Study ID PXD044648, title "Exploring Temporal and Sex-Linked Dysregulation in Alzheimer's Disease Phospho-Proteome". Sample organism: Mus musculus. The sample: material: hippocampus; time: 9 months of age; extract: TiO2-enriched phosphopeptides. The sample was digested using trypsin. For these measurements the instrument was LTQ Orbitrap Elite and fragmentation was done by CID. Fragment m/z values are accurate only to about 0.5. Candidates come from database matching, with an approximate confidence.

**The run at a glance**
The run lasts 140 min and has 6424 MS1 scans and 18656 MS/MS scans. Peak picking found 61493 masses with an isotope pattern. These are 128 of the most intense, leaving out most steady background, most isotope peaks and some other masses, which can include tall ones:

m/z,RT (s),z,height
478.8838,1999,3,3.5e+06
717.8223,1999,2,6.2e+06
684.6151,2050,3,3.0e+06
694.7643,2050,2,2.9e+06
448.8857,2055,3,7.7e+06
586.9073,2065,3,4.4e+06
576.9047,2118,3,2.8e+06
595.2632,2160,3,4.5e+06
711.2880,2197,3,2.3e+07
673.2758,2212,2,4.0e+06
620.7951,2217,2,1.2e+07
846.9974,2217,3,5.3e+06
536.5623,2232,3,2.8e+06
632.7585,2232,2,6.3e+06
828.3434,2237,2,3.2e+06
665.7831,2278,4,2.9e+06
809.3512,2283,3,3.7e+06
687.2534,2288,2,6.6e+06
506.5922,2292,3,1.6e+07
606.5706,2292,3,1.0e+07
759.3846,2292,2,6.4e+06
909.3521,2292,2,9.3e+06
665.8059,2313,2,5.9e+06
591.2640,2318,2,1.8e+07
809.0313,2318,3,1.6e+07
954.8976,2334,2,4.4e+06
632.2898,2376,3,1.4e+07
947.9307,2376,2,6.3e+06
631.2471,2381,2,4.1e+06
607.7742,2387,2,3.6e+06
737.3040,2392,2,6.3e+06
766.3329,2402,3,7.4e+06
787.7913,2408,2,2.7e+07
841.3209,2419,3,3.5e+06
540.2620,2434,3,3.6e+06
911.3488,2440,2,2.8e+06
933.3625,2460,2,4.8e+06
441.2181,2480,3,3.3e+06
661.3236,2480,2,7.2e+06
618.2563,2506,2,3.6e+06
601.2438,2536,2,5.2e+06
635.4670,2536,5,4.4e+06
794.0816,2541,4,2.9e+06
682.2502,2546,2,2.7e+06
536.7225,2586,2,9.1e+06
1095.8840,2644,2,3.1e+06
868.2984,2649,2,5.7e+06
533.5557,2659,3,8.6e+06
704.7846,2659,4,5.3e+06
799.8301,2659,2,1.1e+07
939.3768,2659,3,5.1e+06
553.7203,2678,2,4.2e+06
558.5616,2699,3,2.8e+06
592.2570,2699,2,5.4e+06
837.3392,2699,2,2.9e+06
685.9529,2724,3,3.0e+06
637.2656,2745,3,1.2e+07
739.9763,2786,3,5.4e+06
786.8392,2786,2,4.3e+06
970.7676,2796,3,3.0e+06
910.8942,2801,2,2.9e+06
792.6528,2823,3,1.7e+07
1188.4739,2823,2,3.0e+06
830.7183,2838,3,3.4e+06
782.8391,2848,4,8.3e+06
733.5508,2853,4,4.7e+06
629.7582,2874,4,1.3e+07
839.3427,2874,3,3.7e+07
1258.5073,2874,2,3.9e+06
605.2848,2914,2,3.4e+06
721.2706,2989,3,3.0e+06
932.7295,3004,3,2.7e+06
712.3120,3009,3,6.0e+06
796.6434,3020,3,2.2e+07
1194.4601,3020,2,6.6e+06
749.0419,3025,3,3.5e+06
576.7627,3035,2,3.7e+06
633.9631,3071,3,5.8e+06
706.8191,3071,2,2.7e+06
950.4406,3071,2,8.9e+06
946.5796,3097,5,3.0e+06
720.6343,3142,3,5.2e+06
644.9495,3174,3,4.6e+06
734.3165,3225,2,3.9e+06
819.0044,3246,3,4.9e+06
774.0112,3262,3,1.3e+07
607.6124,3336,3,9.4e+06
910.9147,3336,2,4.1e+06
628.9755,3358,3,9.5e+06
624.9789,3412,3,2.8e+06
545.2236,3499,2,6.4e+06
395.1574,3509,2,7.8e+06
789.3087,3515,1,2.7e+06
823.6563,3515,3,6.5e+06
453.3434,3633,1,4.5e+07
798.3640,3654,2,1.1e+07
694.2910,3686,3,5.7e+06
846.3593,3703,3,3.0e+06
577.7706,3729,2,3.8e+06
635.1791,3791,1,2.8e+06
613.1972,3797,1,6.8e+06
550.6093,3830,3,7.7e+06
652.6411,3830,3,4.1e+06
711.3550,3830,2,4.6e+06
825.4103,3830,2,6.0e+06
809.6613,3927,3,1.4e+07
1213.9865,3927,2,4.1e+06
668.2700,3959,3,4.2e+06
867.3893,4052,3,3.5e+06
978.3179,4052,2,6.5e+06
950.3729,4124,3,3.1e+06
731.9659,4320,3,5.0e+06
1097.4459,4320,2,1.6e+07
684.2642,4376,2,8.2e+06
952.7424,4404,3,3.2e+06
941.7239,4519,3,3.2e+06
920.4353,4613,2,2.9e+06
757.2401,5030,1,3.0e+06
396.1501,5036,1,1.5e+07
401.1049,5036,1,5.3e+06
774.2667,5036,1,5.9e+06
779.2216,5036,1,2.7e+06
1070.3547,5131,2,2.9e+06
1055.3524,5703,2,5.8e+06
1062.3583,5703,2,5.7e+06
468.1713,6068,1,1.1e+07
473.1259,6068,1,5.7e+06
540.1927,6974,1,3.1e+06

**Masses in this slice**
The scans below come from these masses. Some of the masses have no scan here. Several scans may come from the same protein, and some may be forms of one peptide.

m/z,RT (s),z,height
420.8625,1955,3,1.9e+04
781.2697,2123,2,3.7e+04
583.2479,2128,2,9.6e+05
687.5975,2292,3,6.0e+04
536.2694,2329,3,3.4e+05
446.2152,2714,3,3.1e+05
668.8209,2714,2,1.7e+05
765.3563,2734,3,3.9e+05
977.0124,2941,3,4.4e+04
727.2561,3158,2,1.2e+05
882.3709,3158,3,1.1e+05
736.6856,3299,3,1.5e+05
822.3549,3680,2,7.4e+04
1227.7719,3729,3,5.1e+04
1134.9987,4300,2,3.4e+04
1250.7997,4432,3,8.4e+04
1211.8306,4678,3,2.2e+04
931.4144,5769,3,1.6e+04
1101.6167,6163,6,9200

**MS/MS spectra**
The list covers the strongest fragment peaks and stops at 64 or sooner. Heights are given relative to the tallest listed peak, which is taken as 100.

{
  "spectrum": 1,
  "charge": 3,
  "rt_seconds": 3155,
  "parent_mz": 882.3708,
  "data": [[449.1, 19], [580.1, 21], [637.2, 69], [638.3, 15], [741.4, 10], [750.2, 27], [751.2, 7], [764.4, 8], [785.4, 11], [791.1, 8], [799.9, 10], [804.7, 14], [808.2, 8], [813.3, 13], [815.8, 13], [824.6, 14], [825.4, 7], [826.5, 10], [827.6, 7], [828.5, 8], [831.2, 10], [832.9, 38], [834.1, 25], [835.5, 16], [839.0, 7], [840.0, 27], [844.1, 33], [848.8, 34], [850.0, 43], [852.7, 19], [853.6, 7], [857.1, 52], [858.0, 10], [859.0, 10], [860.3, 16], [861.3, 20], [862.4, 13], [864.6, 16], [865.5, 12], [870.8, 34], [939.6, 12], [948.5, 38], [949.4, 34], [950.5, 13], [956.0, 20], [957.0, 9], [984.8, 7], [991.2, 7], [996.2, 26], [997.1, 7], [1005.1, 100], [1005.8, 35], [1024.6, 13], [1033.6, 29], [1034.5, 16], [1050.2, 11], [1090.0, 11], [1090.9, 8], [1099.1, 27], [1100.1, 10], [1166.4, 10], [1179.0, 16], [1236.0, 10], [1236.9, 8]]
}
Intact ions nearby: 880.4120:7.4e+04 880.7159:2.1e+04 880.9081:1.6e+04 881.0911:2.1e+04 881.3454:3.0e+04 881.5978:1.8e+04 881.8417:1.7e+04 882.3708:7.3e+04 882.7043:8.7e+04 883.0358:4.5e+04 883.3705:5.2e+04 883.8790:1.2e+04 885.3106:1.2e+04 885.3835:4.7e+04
Putative IDs:
- SLNPQKSGEEEDS(+79.97)GSAAQLGMC(+57.02)NR (confidence 0.60)
- SLNPQKSGEEEDSGS(+79.97)AAQLGMC(+57.02)NR (confidence 0.15)
- S(+79.97)LNPQKSGEEEDSGSAAQLGMC(+57.02)NR (confidence 0.10)
- SLNPQKS(+79.97)GEEEDSGSAAQLGMC(+57.02)NR (confidence 0.10)
The doubt is over which residue is modified.
Source protein: Huntingtin (Htt, P42859)
Peak assignments (first sequence):
- 449.1: y3
- 580.1: y4
- 637.2: y5
- 638.3: y5+i
- 741.4: b13²⁺
- 750.2: y6
- 751.2: y6+i
- 764.4: b15-H3PO4²⁺
- 799.9: b16-H3PO4²⁺
- 813.3: b15²⁺
- 835.5: b17-H3PO4²⁺
- 848.8: b16²⁺
- 850.0: p-H3PO4³⁺
- 852.7: y15²⁺
- 860.3: y7-H2O
- 861.3: y7-NH3
- 862.4: y7-NH3+i
- 948.5: b18²⁺
- 949.4: y8
- 950.5: y8+i
- 956.0: b19-H3PO4²⁺
- 984.8: b20-H3PO4²⁺
- 1005.1: b19²⁺
- 1033.6: b20²⁺
- 1050.2: b21-H3PO4²⁺
- 1090.0: b21-H2O²⁺
- 1099.1: b21²⁺
- 1166.4: y21²⁺
- 1179.0: b22²⁺
- 1236.0: b23²⁺

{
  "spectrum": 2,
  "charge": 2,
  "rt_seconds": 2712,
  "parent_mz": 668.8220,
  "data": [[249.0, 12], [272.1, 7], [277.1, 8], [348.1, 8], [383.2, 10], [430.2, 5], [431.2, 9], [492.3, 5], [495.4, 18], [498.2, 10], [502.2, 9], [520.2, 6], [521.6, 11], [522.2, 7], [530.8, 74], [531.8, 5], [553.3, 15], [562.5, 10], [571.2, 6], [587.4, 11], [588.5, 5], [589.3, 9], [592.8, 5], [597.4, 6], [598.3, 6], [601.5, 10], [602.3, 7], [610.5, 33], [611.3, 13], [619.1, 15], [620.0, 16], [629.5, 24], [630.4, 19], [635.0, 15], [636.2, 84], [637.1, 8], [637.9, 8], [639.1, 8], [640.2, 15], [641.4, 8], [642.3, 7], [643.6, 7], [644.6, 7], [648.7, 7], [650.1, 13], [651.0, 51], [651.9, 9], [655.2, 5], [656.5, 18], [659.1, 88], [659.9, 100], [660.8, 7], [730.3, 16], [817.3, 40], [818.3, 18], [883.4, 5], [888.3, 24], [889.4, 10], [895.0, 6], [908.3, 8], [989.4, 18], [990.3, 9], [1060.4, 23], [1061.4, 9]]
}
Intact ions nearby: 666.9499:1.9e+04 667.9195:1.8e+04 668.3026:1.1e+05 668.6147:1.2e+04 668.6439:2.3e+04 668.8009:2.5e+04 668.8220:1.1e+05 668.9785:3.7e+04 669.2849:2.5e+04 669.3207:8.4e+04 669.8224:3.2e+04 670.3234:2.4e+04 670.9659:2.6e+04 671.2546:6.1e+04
Putative IDs:
- YLATASTMDHAR (confidence 0.99)
Source protein: Myelin basic protein (Mbp, P04370)
Peak assignments:
- 249.0: a2
- 277.1: b2
- 348.1: b3
- 383.2: y3
- 431.2: b4-H2O
- 492.3: a5
- 495.4: y9²⁺
- 498.2: y4
- 502.2: b5-H2O
- 520.2: b5
- 530.8: y10²⁺
- 587.4: y11²⁺
- 589.3: b6-H2O
- 659.9: p-H2O²⁺
- 730.3: y6
- 817.3: y7
- 818.3: y7+i
- 888.3: y8
- 889.4: y8+i
- 989.4: y9
- 990.3: y9+i
- 1060.4: y10
- 1061.4: y10+i

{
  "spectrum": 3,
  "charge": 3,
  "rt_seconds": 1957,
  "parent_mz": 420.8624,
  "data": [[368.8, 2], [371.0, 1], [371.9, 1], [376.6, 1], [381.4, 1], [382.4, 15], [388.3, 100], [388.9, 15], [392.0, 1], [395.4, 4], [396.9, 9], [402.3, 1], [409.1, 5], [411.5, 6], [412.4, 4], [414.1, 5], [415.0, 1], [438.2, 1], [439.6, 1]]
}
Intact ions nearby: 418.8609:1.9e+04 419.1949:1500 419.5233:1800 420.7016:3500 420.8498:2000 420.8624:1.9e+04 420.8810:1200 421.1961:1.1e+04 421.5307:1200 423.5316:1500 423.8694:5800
Putative IDs:
- RNSS(+79.97)PPPSPNK (confidence 0.25)
- RNSSPPPS(+79.97)PNK (confidence 0.20)
- RNS(+79.97)SPPPSPNK (confidence 0.10)
- other (confidence 0.45)
The doubt is over which residue is modified.
Source protein: Plasma membrane calcium-transporting ATPase 1 (Atp2b1, G5E829), if the peptide is right
Peak assignments (first sequence):
- 388.3: p-H3PO4³⁺

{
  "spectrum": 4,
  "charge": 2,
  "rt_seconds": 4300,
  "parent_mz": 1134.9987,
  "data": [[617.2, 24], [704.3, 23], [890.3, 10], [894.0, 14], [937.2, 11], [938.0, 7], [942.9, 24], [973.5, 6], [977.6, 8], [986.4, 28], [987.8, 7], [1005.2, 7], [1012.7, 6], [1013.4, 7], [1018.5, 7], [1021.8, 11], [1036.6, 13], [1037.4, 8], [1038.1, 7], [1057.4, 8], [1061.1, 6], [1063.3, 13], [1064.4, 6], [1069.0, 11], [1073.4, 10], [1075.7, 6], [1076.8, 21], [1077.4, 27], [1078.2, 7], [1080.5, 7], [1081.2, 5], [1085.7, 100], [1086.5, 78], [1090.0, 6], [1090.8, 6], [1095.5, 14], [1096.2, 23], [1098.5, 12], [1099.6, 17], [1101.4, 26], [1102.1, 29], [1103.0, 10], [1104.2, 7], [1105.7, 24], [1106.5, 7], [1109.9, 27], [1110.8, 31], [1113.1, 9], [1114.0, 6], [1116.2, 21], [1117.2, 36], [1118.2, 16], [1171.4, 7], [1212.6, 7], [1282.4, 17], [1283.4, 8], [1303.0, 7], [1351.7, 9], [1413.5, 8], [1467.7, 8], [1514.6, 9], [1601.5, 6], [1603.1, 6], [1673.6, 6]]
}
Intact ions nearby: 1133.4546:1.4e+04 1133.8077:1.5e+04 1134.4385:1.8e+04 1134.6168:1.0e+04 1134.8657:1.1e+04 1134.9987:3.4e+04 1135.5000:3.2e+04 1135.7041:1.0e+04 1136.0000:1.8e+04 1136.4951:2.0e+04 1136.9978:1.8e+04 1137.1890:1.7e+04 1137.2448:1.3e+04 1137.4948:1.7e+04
Putative IDs:
- LLASPDASTLENS(+79.97)WSPDEEK (confidence 0.90)
- LLASPDASTLENSWS(+79.97)PDEEK (confidence 0.10)
The doubt is over which residue is modified.
Source protein: V-type proton ATPase subunit a (Tcirg1, Q91W06)
Peak assignments (first sequence):
- 617.2: y5
- 704.3: y6
- 890.3: y7
- 894.0: y16-H3PO4²⁺
- 942.9: y16²⁺
- 986.4: y17²⁺
- 1021.8: y18²⁺
- 1057.4: y8
- 1073.4: y9-H3PO4
- 1080.5: b11-H2O
- 1085.7: p-H3PO4²⁺
- 1098.5: b11
- 1171.4: y9
- 1212.6: b12
- 1282.4: y10-H2O
- 1413.5: y11
- 1467.7: b14-H3PO4
- 1514.6: y12
- 1601.5: y13

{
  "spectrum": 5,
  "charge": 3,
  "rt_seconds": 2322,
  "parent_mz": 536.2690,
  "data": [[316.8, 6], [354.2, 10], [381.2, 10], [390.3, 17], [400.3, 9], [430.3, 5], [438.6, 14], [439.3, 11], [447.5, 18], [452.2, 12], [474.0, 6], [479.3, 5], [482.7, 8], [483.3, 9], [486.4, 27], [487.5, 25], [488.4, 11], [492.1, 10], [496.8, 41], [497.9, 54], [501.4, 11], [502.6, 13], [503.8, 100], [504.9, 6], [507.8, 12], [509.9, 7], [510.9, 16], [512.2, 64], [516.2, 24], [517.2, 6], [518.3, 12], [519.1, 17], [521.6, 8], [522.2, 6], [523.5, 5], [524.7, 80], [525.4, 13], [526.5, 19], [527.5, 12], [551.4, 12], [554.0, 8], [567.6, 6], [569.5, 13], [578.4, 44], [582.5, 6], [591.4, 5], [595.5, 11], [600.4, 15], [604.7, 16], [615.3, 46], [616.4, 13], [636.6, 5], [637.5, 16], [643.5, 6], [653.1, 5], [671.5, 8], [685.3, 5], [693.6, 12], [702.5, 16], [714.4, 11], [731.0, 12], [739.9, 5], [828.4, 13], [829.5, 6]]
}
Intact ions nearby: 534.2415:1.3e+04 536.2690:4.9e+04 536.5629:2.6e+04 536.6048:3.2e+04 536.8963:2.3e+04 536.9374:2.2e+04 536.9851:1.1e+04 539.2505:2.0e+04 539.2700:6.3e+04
Putative IDs:
- KRS(+79.97)PTENVNTPVGK (confidence 0.95)
Source protein: MAP kinase-activating death domain protein (Madd, Q80U28)
Peak assignments:
- 354.2: b3-H3PO4
- 390.3: b6²⁺
- 400.3: y4
- 447.5: b7²⁺
- 452.2: b3
- 479.3: y9²⁺
- 496.8: b8²⁺
- 501.4: y5
- 503.8: p-H3PO4³⁺
- 554.0: b9²⁺
- 578.4: y11²⁺
- 615.3: y6
- 616.4: y6+i
- 702.5: b12²⁺
- 714.4: y7
- 731.0: b13²⁺ or y13-H2O²⁺
- 739.9: y13²⁺
- 828.4: y8
- 829.5: y8+i

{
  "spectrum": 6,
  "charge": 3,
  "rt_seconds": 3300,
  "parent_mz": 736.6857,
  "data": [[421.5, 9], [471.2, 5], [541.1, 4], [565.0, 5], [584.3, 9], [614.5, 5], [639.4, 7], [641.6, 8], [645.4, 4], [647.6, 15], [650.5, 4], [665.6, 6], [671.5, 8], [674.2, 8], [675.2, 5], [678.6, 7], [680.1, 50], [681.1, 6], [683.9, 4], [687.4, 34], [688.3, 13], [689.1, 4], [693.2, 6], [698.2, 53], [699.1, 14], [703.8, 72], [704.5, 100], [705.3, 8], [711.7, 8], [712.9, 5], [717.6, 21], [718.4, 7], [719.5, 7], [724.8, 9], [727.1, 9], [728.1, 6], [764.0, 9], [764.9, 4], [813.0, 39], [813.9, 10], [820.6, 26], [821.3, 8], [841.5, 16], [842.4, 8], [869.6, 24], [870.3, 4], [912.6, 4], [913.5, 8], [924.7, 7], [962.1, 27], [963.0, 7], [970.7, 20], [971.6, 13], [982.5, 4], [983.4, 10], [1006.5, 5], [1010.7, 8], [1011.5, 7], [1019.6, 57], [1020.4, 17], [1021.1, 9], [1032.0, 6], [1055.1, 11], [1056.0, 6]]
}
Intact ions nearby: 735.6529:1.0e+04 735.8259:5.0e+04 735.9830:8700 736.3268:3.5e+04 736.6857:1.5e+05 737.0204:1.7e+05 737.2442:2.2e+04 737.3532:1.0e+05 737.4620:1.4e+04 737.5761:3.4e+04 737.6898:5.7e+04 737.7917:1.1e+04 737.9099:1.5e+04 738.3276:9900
Putative IDs:
- VADGQIS(+79.97)TEVSEAPVASDKPK (confidence 0.65)
- VADGQIST(+79.97)EVSEAPVASDKPK (confidence 0.20)
- VADGQISTEVS(+79.97)EAPVASDKPK (confidence 0.10)
The doubt is over which residue is modified.
Source protein: Sodium- and chloride-dependent GABA transporter 1 (Slc6a1, P31648)
Peak assignments (first sequence):
- 421.5: y8²⁺
- 471.2: b5
- 565.0: y11²⁺
- 584.3: b6 or b11²⁺
- 614.5: y12²⁺
- 645.4: y6
- 680.1: y19³⁺
- 683.9: b14-H3PO4²⁺
- 704.5: p-H3PO4³⁺
- 764.0: y15-H3PO4²⁺
- 813.0: y15²⁺
- 820.6: y16-H3PO4²⁺
- 841.5: y8
- 842.4: y8+i
- 869.6: y16²⁺
- 912.6: y9
- 962.1: y18²⁺
- 970.7: y19-H3PO4²⁺
- 983.4: b19²⁺
- 1019.6: y19²⁺
- 1055.1: y20²⁺

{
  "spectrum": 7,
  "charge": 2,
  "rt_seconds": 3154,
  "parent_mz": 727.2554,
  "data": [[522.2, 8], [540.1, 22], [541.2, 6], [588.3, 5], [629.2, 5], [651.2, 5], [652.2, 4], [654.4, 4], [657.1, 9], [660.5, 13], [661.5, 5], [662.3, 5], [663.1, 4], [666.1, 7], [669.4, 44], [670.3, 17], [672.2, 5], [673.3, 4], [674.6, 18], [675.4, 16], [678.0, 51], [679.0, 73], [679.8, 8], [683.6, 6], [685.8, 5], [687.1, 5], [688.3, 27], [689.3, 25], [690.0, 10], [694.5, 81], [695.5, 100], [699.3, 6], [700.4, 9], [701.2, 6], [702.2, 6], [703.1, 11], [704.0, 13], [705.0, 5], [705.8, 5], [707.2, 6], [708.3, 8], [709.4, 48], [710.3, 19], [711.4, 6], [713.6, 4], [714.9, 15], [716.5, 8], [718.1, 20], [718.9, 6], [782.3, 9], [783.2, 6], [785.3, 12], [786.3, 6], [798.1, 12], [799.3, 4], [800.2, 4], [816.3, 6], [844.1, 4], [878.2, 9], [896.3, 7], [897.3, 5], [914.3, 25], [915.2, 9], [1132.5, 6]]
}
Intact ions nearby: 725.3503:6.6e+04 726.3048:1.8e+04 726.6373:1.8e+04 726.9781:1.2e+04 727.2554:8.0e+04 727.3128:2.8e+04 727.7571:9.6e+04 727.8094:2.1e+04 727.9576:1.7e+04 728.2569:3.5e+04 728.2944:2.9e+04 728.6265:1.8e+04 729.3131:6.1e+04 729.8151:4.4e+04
Putative IDs:
- DSS(+79.97)STNLESMDTS (confidence 0.30)
- DSSS(+79.97)TNLESMDTS (confidence 0.30)
- DS(+79.97)SSTNLESMDTS (confidence 0.25)
- DSSST(+79.97)NLESMDTS (confidence 0.05)
The doubt is over which residue is modified.
Source protein: Cullin-associated NEDD8-dissociated protein 1 (Cand1, Q6ZQ38)
Peak assignments (first sequence):
- 522.2: y5-H2O
- 540.1: b5-H2O or y5
- 651.2: y6-H2O
- 669.4: y6
- 670.3: y6+i
- 672.2: b6
- 678.0: p-H3PO4²⁺
- 718.1: p-H2O²⁺
- 782.3: y7
- 785.3: b7
- 786.3: b7+i
- 816.3: b8-H3PO4
- 914.3: b8
- 915.2: b8+i
- 1132.5: b10

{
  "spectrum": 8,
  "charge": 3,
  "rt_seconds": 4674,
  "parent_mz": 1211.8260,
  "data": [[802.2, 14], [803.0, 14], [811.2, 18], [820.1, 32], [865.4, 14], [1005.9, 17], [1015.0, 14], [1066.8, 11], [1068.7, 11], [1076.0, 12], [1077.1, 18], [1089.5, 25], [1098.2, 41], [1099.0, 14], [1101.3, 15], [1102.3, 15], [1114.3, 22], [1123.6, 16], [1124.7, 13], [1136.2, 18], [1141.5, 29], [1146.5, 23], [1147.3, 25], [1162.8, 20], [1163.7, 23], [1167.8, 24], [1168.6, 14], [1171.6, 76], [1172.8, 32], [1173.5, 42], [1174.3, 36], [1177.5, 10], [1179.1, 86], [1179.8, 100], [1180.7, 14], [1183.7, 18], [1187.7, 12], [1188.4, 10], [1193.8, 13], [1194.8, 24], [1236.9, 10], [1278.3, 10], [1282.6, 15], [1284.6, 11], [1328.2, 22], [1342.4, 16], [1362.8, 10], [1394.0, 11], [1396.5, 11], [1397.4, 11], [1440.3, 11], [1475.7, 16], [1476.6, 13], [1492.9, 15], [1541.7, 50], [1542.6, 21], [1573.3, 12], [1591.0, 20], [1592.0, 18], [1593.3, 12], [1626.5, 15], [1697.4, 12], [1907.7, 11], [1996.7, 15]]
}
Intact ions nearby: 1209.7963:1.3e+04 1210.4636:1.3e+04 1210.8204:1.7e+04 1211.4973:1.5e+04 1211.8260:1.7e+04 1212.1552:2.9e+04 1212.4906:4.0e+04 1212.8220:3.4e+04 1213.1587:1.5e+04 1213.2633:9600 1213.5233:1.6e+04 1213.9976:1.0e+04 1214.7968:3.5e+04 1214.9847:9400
Putative IDs: no confident match

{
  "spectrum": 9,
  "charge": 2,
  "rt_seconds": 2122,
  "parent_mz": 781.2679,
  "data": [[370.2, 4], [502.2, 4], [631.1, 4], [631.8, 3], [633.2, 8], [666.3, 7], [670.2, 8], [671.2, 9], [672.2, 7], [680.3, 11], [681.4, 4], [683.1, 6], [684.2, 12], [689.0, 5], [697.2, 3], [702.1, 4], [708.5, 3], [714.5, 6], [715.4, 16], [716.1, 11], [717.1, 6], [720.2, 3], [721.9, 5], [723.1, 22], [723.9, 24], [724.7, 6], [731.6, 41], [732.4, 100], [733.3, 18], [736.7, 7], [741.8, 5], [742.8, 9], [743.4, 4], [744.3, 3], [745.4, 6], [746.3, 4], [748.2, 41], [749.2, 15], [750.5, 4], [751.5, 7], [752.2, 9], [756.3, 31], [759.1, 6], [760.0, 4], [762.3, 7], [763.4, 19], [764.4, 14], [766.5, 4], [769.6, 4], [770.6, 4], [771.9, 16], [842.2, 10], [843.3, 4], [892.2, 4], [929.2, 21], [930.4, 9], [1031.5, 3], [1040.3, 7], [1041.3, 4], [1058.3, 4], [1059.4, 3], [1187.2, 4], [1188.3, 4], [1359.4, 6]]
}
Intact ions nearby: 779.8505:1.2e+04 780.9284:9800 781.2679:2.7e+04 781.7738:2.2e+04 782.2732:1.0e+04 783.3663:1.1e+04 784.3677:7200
Putative IDs:
- AMGDEESGDSDGS(+79.97)PK (confidence 0.65)
- AMGDEESGDS(+79.97)DGSPK (confidence 0.35)
The doubt is over which residue is modified.
Source protein: Disks large-associated protein 3 (Dlgap3, Q6PFD5)
Peak assignments (first sequence):
- 370.2: y4-H3PO4
- 633.2: b6
- 670.2: y6
- 671.2: y13-H2O²⁺
- 680.3: y13²⁺
- 702.1: b7-H2O
- 720.2: b7
- 732.4: p-H3PO4²⁺
- 759.1: b8-H2O
- 842.2: y8
- 843.3: y8+i
- 892.2: b9
- 929.2: y9
- 1040.3: y10-H2O
- 1058.3: y10
- 1059.4: y10+i
- 1359.4: y13

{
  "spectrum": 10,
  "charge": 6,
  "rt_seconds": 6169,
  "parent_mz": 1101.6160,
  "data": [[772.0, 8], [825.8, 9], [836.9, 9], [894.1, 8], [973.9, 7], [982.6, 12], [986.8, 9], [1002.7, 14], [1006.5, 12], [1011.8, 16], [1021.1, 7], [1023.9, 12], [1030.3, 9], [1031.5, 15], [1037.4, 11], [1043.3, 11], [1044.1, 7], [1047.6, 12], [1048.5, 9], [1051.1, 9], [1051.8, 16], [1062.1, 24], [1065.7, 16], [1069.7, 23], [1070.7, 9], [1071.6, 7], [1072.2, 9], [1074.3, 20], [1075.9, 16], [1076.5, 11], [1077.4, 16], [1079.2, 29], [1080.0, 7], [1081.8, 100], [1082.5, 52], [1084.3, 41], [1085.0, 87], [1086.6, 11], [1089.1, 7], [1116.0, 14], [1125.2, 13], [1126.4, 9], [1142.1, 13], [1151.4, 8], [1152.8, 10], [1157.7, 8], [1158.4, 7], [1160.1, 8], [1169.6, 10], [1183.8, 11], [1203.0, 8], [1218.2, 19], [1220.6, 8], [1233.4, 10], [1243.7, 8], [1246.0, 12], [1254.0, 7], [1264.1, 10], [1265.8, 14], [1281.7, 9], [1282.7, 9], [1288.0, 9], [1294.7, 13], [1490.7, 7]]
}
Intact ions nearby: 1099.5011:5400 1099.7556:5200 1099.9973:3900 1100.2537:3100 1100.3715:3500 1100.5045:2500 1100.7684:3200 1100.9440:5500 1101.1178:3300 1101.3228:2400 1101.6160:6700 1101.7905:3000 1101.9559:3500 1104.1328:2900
Putative IDs: none found

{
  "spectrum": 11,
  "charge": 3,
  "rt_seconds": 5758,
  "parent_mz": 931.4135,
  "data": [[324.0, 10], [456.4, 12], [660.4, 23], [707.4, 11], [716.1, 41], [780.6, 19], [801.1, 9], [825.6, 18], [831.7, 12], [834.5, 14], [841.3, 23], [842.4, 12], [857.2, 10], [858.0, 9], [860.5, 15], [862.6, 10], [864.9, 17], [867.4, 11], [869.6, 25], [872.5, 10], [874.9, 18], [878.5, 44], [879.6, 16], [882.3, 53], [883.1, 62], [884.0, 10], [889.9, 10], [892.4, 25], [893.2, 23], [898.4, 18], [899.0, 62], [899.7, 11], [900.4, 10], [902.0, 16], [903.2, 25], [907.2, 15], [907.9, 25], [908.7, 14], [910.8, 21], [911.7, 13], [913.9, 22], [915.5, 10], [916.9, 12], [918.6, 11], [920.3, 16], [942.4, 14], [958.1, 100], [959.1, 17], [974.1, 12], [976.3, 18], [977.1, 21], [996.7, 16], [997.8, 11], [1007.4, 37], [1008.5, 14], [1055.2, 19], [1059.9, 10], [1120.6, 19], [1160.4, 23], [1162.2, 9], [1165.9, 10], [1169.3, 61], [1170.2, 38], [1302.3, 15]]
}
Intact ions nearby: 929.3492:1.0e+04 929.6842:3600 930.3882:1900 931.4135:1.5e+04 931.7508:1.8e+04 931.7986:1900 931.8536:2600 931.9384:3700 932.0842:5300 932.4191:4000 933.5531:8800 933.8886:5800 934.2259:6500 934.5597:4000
Putative IDs:
- ENVIPLLVTS(+79.97)NSDQFLTT(+79.97)PDGDEK (confidence 0.40)
- ENVIPLLVTSNS(+79.97)DQFLTT(+79.97)PDGDEK (confidence 0.30)
- ENVIPLLVT(+79.97)SNSDQFLTT(+79.97)PDGDEK (confidence 0.15)
The doubt is over which residue is modified.
Source protein: Transmembrane anterior posterior transformation protein 1 (Tapt1, Q4VBD2)
Peak assignments (first sequence):
- 456.4: b4
- 660.4: y6
- 841.3: y7
- 842.4: y7+i
- 860.5: b8-H2O or b15-H2O²⁺
- 869.6: b15²⁺
- 878.5: b8
- 879.6: b8+i
- 899.0: p-H3PO4³⁺
- 907.2: y15²⁺
- 942.4: y8
- 958.1: y16²⁺
- 1007.4: y17²⁺
- 1055.2: y9 or y18-H2O²⁺
- 1120.6: y19²⁺
- 1169.3: y20²⁺

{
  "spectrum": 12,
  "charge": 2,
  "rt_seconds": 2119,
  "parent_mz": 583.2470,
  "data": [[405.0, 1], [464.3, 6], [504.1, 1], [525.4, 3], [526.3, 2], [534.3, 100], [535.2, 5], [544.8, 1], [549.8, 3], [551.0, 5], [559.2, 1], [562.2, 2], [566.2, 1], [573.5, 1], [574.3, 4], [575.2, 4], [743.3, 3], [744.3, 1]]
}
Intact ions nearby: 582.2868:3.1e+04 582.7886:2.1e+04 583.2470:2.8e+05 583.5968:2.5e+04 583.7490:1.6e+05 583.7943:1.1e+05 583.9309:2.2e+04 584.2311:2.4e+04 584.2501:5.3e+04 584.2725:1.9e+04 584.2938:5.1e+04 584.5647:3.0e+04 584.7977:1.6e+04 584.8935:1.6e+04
Putative IDs:
- AS(+79.97)PSPSPSEAR (confidence 0.75)
- ASPS(+79.97)PSPSEAR (confidence 0.15)
The doubt is over which residue is modified.
Source protein: Proline-rich transmembrane protein 2 (Prrt2, E9PUL5)
Peak assignments (first sequence):
- 464.3: y9²⁺
- 534.3: p-H3PO4²⁺
- 574.3: p-H2O²⁺
- 743.3: y7
- 744.3: y7+i

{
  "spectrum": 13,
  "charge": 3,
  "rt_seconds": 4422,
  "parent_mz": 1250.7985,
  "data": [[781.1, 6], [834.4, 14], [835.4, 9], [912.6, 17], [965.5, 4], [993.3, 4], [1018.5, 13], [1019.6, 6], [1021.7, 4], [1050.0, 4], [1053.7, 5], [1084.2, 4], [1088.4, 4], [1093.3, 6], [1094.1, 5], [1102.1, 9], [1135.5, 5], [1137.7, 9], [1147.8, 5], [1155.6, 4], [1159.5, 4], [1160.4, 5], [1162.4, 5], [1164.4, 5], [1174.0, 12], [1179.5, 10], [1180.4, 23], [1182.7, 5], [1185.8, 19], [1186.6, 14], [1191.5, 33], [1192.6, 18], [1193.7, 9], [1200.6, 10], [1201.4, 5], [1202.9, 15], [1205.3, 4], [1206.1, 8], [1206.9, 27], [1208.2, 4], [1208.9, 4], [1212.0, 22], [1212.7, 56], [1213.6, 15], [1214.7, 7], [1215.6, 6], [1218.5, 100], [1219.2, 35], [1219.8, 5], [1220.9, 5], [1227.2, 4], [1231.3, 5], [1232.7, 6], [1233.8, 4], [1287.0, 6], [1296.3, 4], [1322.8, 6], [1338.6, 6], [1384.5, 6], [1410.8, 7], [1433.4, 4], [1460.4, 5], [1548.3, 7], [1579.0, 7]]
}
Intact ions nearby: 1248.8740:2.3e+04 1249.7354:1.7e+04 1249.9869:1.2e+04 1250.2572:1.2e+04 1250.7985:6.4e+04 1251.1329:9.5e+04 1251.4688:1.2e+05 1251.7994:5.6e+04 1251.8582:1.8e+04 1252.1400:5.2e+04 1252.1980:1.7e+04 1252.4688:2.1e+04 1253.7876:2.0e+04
Putative IDs:
- GPSS(+79.97)QEDES(+79.97)GGLEDS(+79.97)PDRGAC(+57.02)STPEMPQFESVK (confidence 0.30)
- GPS(+79.97)SQEDES(+79.97)GGLEDS(+79.97)PDRGAC(+57.02)STPEMPQFESVK (confidence 0.30)
- GPS(+79.97)S(+79.97)QEDESGGLEDS(+79.97)PDRGAC(+57.02)STPEMPQFESVK (confidence 0.20)
- other (confidence 0.20)
The doubt is over which residue is modified.
Source protein: Band 4.1-like protein 1 (Epb41l1, Q9Z2H5)
Peak assignments (first sequence):
- 834.4: y7
- 835.4: y7+i
- 912.6: y16²⁺
- 965.5: y8
- 993.3: b18-H3PO4²⁺
- 1018.5: y18²⁺
- 1102.1: y19²⁺
- 1159.5: y20²⁺
- 1191.5: y10
- 1192.6: y10+i
- 1218.5: p-H3PO4³⁺
- 1433.4: b13
- 1548.3: b14

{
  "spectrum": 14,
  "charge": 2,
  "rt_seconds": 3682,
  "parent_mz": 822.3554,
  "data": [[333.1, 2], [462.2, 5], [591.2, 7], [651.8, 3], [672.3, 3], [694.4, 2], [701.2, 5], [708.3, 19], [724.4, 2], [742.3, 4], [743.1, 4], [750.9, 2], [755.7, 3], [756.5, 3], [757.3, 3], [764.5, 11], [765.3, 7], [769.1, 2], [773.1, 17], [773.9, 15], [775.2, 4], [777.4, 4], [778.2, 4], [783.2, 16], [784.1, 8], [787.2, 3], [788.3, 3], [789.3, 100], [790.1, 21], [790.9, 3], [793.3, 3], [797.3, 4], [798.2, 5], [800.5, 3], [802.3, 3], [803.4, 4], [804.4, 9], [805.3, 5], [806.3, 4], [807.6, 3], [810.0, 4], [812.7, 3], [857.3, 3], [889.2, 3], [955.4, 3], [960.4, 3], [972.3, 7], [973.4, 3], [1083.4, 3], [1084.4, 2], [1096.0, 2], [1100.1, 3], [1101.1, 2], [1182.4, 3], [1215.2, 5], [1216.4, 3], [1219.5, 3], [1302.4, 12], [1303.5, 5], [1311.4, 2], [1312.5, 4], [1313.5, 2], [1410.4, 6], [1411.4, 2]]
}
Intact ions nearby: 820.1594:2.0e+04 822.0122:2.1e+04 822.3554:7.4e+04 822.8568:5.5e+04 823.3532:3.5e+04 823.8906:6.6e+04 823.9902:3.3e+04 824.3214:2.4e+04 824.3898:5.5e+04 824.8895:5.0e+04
Putative IDs:
- DLLSNEDS(+79.97)VEEVSK (confidence 0.99)
Source protein: Sodium-dependent neutral amino acid transporter B(0)AT2 (Slc6a15, Q8BG16)
Peak assignments:
- 333.1: y3
- 462.2: y4
- 591.2: y5
- 651.8: y11²⁺
- 708.3: y12²⁺
- 773.1: p-H3PO4²⁺
- 787.2: b7
- 857.3: y7
- 955.4: b9-H3PO4
- 972.3: y8
- 973.4: y8+i
- 1083.4: y9-H2O
- 1182.4: b10
- 1302.4: y11
- 1303.5: y11+i
- 1311.4: b11
- 1312.5: b12-H3PO4
- 1313.5: b12-H3PO4+i
- 1410.4: b12
- 1411.4: b12+i

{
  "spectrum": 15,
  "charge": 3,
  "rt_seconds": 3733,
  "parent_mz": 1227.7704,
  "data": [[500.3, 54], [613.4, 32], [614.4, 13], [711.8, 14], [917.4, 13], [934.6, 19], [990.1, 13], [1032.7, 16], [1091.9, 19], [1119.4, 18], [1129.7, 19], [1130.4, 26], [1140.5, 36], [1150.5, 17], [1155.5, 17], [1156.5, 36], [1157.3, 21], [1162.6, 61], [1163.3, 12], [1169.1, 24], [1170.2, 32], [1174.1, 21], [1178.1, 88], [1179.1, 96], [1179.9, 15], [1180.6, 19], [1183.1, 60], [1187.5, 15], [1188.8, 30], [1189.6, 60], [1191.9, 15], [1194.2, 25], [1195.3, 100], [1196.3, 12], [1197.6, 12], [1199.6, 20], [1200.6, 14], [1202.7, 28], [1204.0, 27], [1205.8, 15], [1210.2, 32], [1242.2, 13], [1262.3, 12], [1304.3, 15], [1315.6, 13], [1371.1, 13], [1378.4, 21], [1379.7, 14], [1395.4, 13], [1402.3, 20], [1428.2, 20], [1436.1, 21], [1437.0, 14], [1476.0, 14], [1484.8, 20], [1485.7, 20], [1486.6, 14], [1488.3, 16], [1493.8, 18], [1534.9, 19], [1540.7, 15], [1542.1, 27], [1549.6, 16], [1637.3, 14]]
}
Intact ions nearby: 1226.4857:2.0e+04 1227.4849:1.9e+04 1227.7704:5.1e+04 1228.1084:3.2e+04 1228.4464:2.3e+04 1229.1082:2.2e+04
Putative IDs:
- EVEEDS(+79.97)EDEEMSEDEDDS(+79.97)S(+79.97)GEEEVVIPQKK (confidence 0.35)
- EVEEDS(+79.97)EDEEMS(+79.97)EDEDDSS(+79.97)GEEEVVIPQKK (confidence 0.35)
- EVEEDS(+79.97)EDEEMS(+79.97)EDEDDS(+79.97)SGEEEVVIPQKK (confidence 0.15)
- other (confidence 0.15)
The doubt is over which residue is modified.
Source protein: Nucleolin (Ncl, P09405)
Peak assignments (first sequence):
- 500.3: y4
- 613.4: y5
- 614.4: y5+i
- 711.8: y12²⁺
- 1032.7: y17²⁺
- 1130.4: b18²⁺
- 1140.5: y19²⁺
- 1180.6: y10-H2O
- 1195.3: p-H3PO4³⁺
- 1242.2: b20²⁺
- 1402.3: b11
- 1436.1: b23²⁺
- 1485.7: b24²⁺
- 1534.9: b25²⁺
- 1540.7: y25²⁺

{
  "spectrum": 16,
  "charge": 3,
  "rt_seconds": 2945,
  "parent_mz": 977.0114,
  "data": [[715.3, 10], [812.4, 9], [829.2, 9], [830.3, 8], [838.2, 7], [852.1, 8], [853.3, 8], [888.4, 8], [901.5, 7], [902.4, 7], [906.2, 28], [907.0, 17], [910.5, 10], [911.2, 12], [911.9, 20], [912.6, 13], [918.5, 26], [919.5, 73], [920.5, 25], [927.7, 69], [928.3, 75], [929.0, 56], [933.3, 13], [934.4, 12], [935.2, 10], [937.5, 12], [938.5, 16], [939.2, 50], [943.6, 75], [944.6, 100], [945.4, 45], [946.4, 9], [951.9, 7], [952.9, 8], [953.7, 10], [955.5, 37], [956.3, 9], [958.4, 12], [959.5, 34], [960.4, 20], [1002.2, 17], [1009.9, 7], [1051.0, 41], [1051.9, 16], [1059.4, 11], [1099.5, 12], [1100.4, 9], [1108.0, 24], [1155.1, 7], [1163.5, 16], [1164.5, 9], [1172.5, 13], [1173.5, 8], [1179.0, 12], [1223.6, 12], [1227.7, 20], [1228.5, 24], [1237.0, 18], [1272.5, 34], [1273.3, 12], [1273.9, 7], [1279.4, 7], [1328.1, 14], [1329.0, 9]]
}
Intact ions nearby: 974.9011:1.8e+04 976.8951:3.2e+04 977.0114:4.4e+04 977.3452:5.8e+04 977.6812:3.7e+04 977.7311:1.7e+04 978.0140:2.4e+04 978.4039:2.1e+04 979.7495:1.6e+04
Putative IDs:
- GAQEAEENPDADREFDDES(+79.97)S(+79.97)EDGEK (confidence 0.99)
Source protein: Nuclear speckle splicing regulatory protein 1 (Nsrp1, Q5NCR9)
Peak assignments:
- 715.3: b7
- 812.4: b8-NH3
- 829.2: b8
- 852.1: y13²⁺
- 911.2: y7
- 944.6: p-H3PO4³⁺
- 1002.2: y16²⁺ or y17-H3PO4²⁺
- 1009.9: b18²⁺
- 1051.0: y17²⁺
- 1108.0: y18²⁺
- 1155.1: y9
- 1172.5: y19²⁺ or y10-H3PO4
- 1223.6: y21-H3PO4²⁺
- 1237.0: y20²⁺
- 1272.5: y21²⁺

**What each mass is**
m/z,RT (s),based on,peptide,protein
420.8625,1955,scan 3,RNSS(+79.97)PPPSPNK (only a guess),"Atp2b1, if the peptide is right"
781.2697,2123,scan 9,AMGDEESGDSDGS(+79.97)PK (site uncertain),Dlgap3
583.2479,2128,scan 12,AS(+79.97)PSPSPSEAR (site uncertain),Prrt2
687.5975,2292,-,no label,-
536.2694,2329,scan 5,KRS(+79.97)PTENVNTPVGK,Madd
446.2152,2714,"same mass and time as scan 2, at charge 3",YLATASTMDHAR,Mbp
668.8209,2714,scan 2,YLATASTMDHAR,Mbp
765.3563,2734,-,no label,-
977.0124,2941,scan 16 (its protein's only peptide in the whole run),GAQEAEENPDADREFDDES(+79.97)S(+79.97)EDGEK,Nsrp1 (rests on one peptide)
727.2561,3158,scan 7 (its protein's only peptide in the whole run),DSS(+79.97)STNLESMDTS (site uncertain),Cand1 (rests on one peptide)
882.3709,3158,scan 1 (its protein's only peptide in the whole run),SLNPQKSGEEEDS(+79.97)GSAAQLGMC(+57.02)NR (site uncertain),Htt (rests on one peptide)
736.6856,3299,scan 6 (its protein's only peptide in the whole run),VADGQIS(+79.97)TEVSEAPVASDKPK (site uncertain),Slc6a1 (rests on one peptide)
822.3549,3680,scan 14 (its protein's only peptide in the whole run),DLLSNEDS(+79.97)VEEVSK,Slc6a15 (rests on one peptide)
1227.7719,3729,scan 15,EVEEDS(+79.97)EDEEMSEDEDDS(+79.97)S(+79.97)GEEEVVIPQKK (site uncertain),Ncl
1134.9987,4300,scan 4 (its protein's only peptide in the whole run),LLASPDASTLENS(+79.97)WSPDEEK (site uncertain),Tcirg1 (rests on one peptide)
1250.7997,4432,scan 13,GPSS(+79.97)QEDES(+79.97)GGLEDS(+79.97)PDRGAC(+57.02)STPEMPQFESVK (site uncertain),Epb41l1
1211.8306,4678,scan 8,no label,-
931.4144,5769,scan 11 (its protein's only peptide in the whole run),ENVIPLLVTS(+79.97)NSDQFLTT(+79.97)PDGDEK (site uncertain),Tapt1 (rests on one peptide)
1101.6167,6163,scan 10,no label,-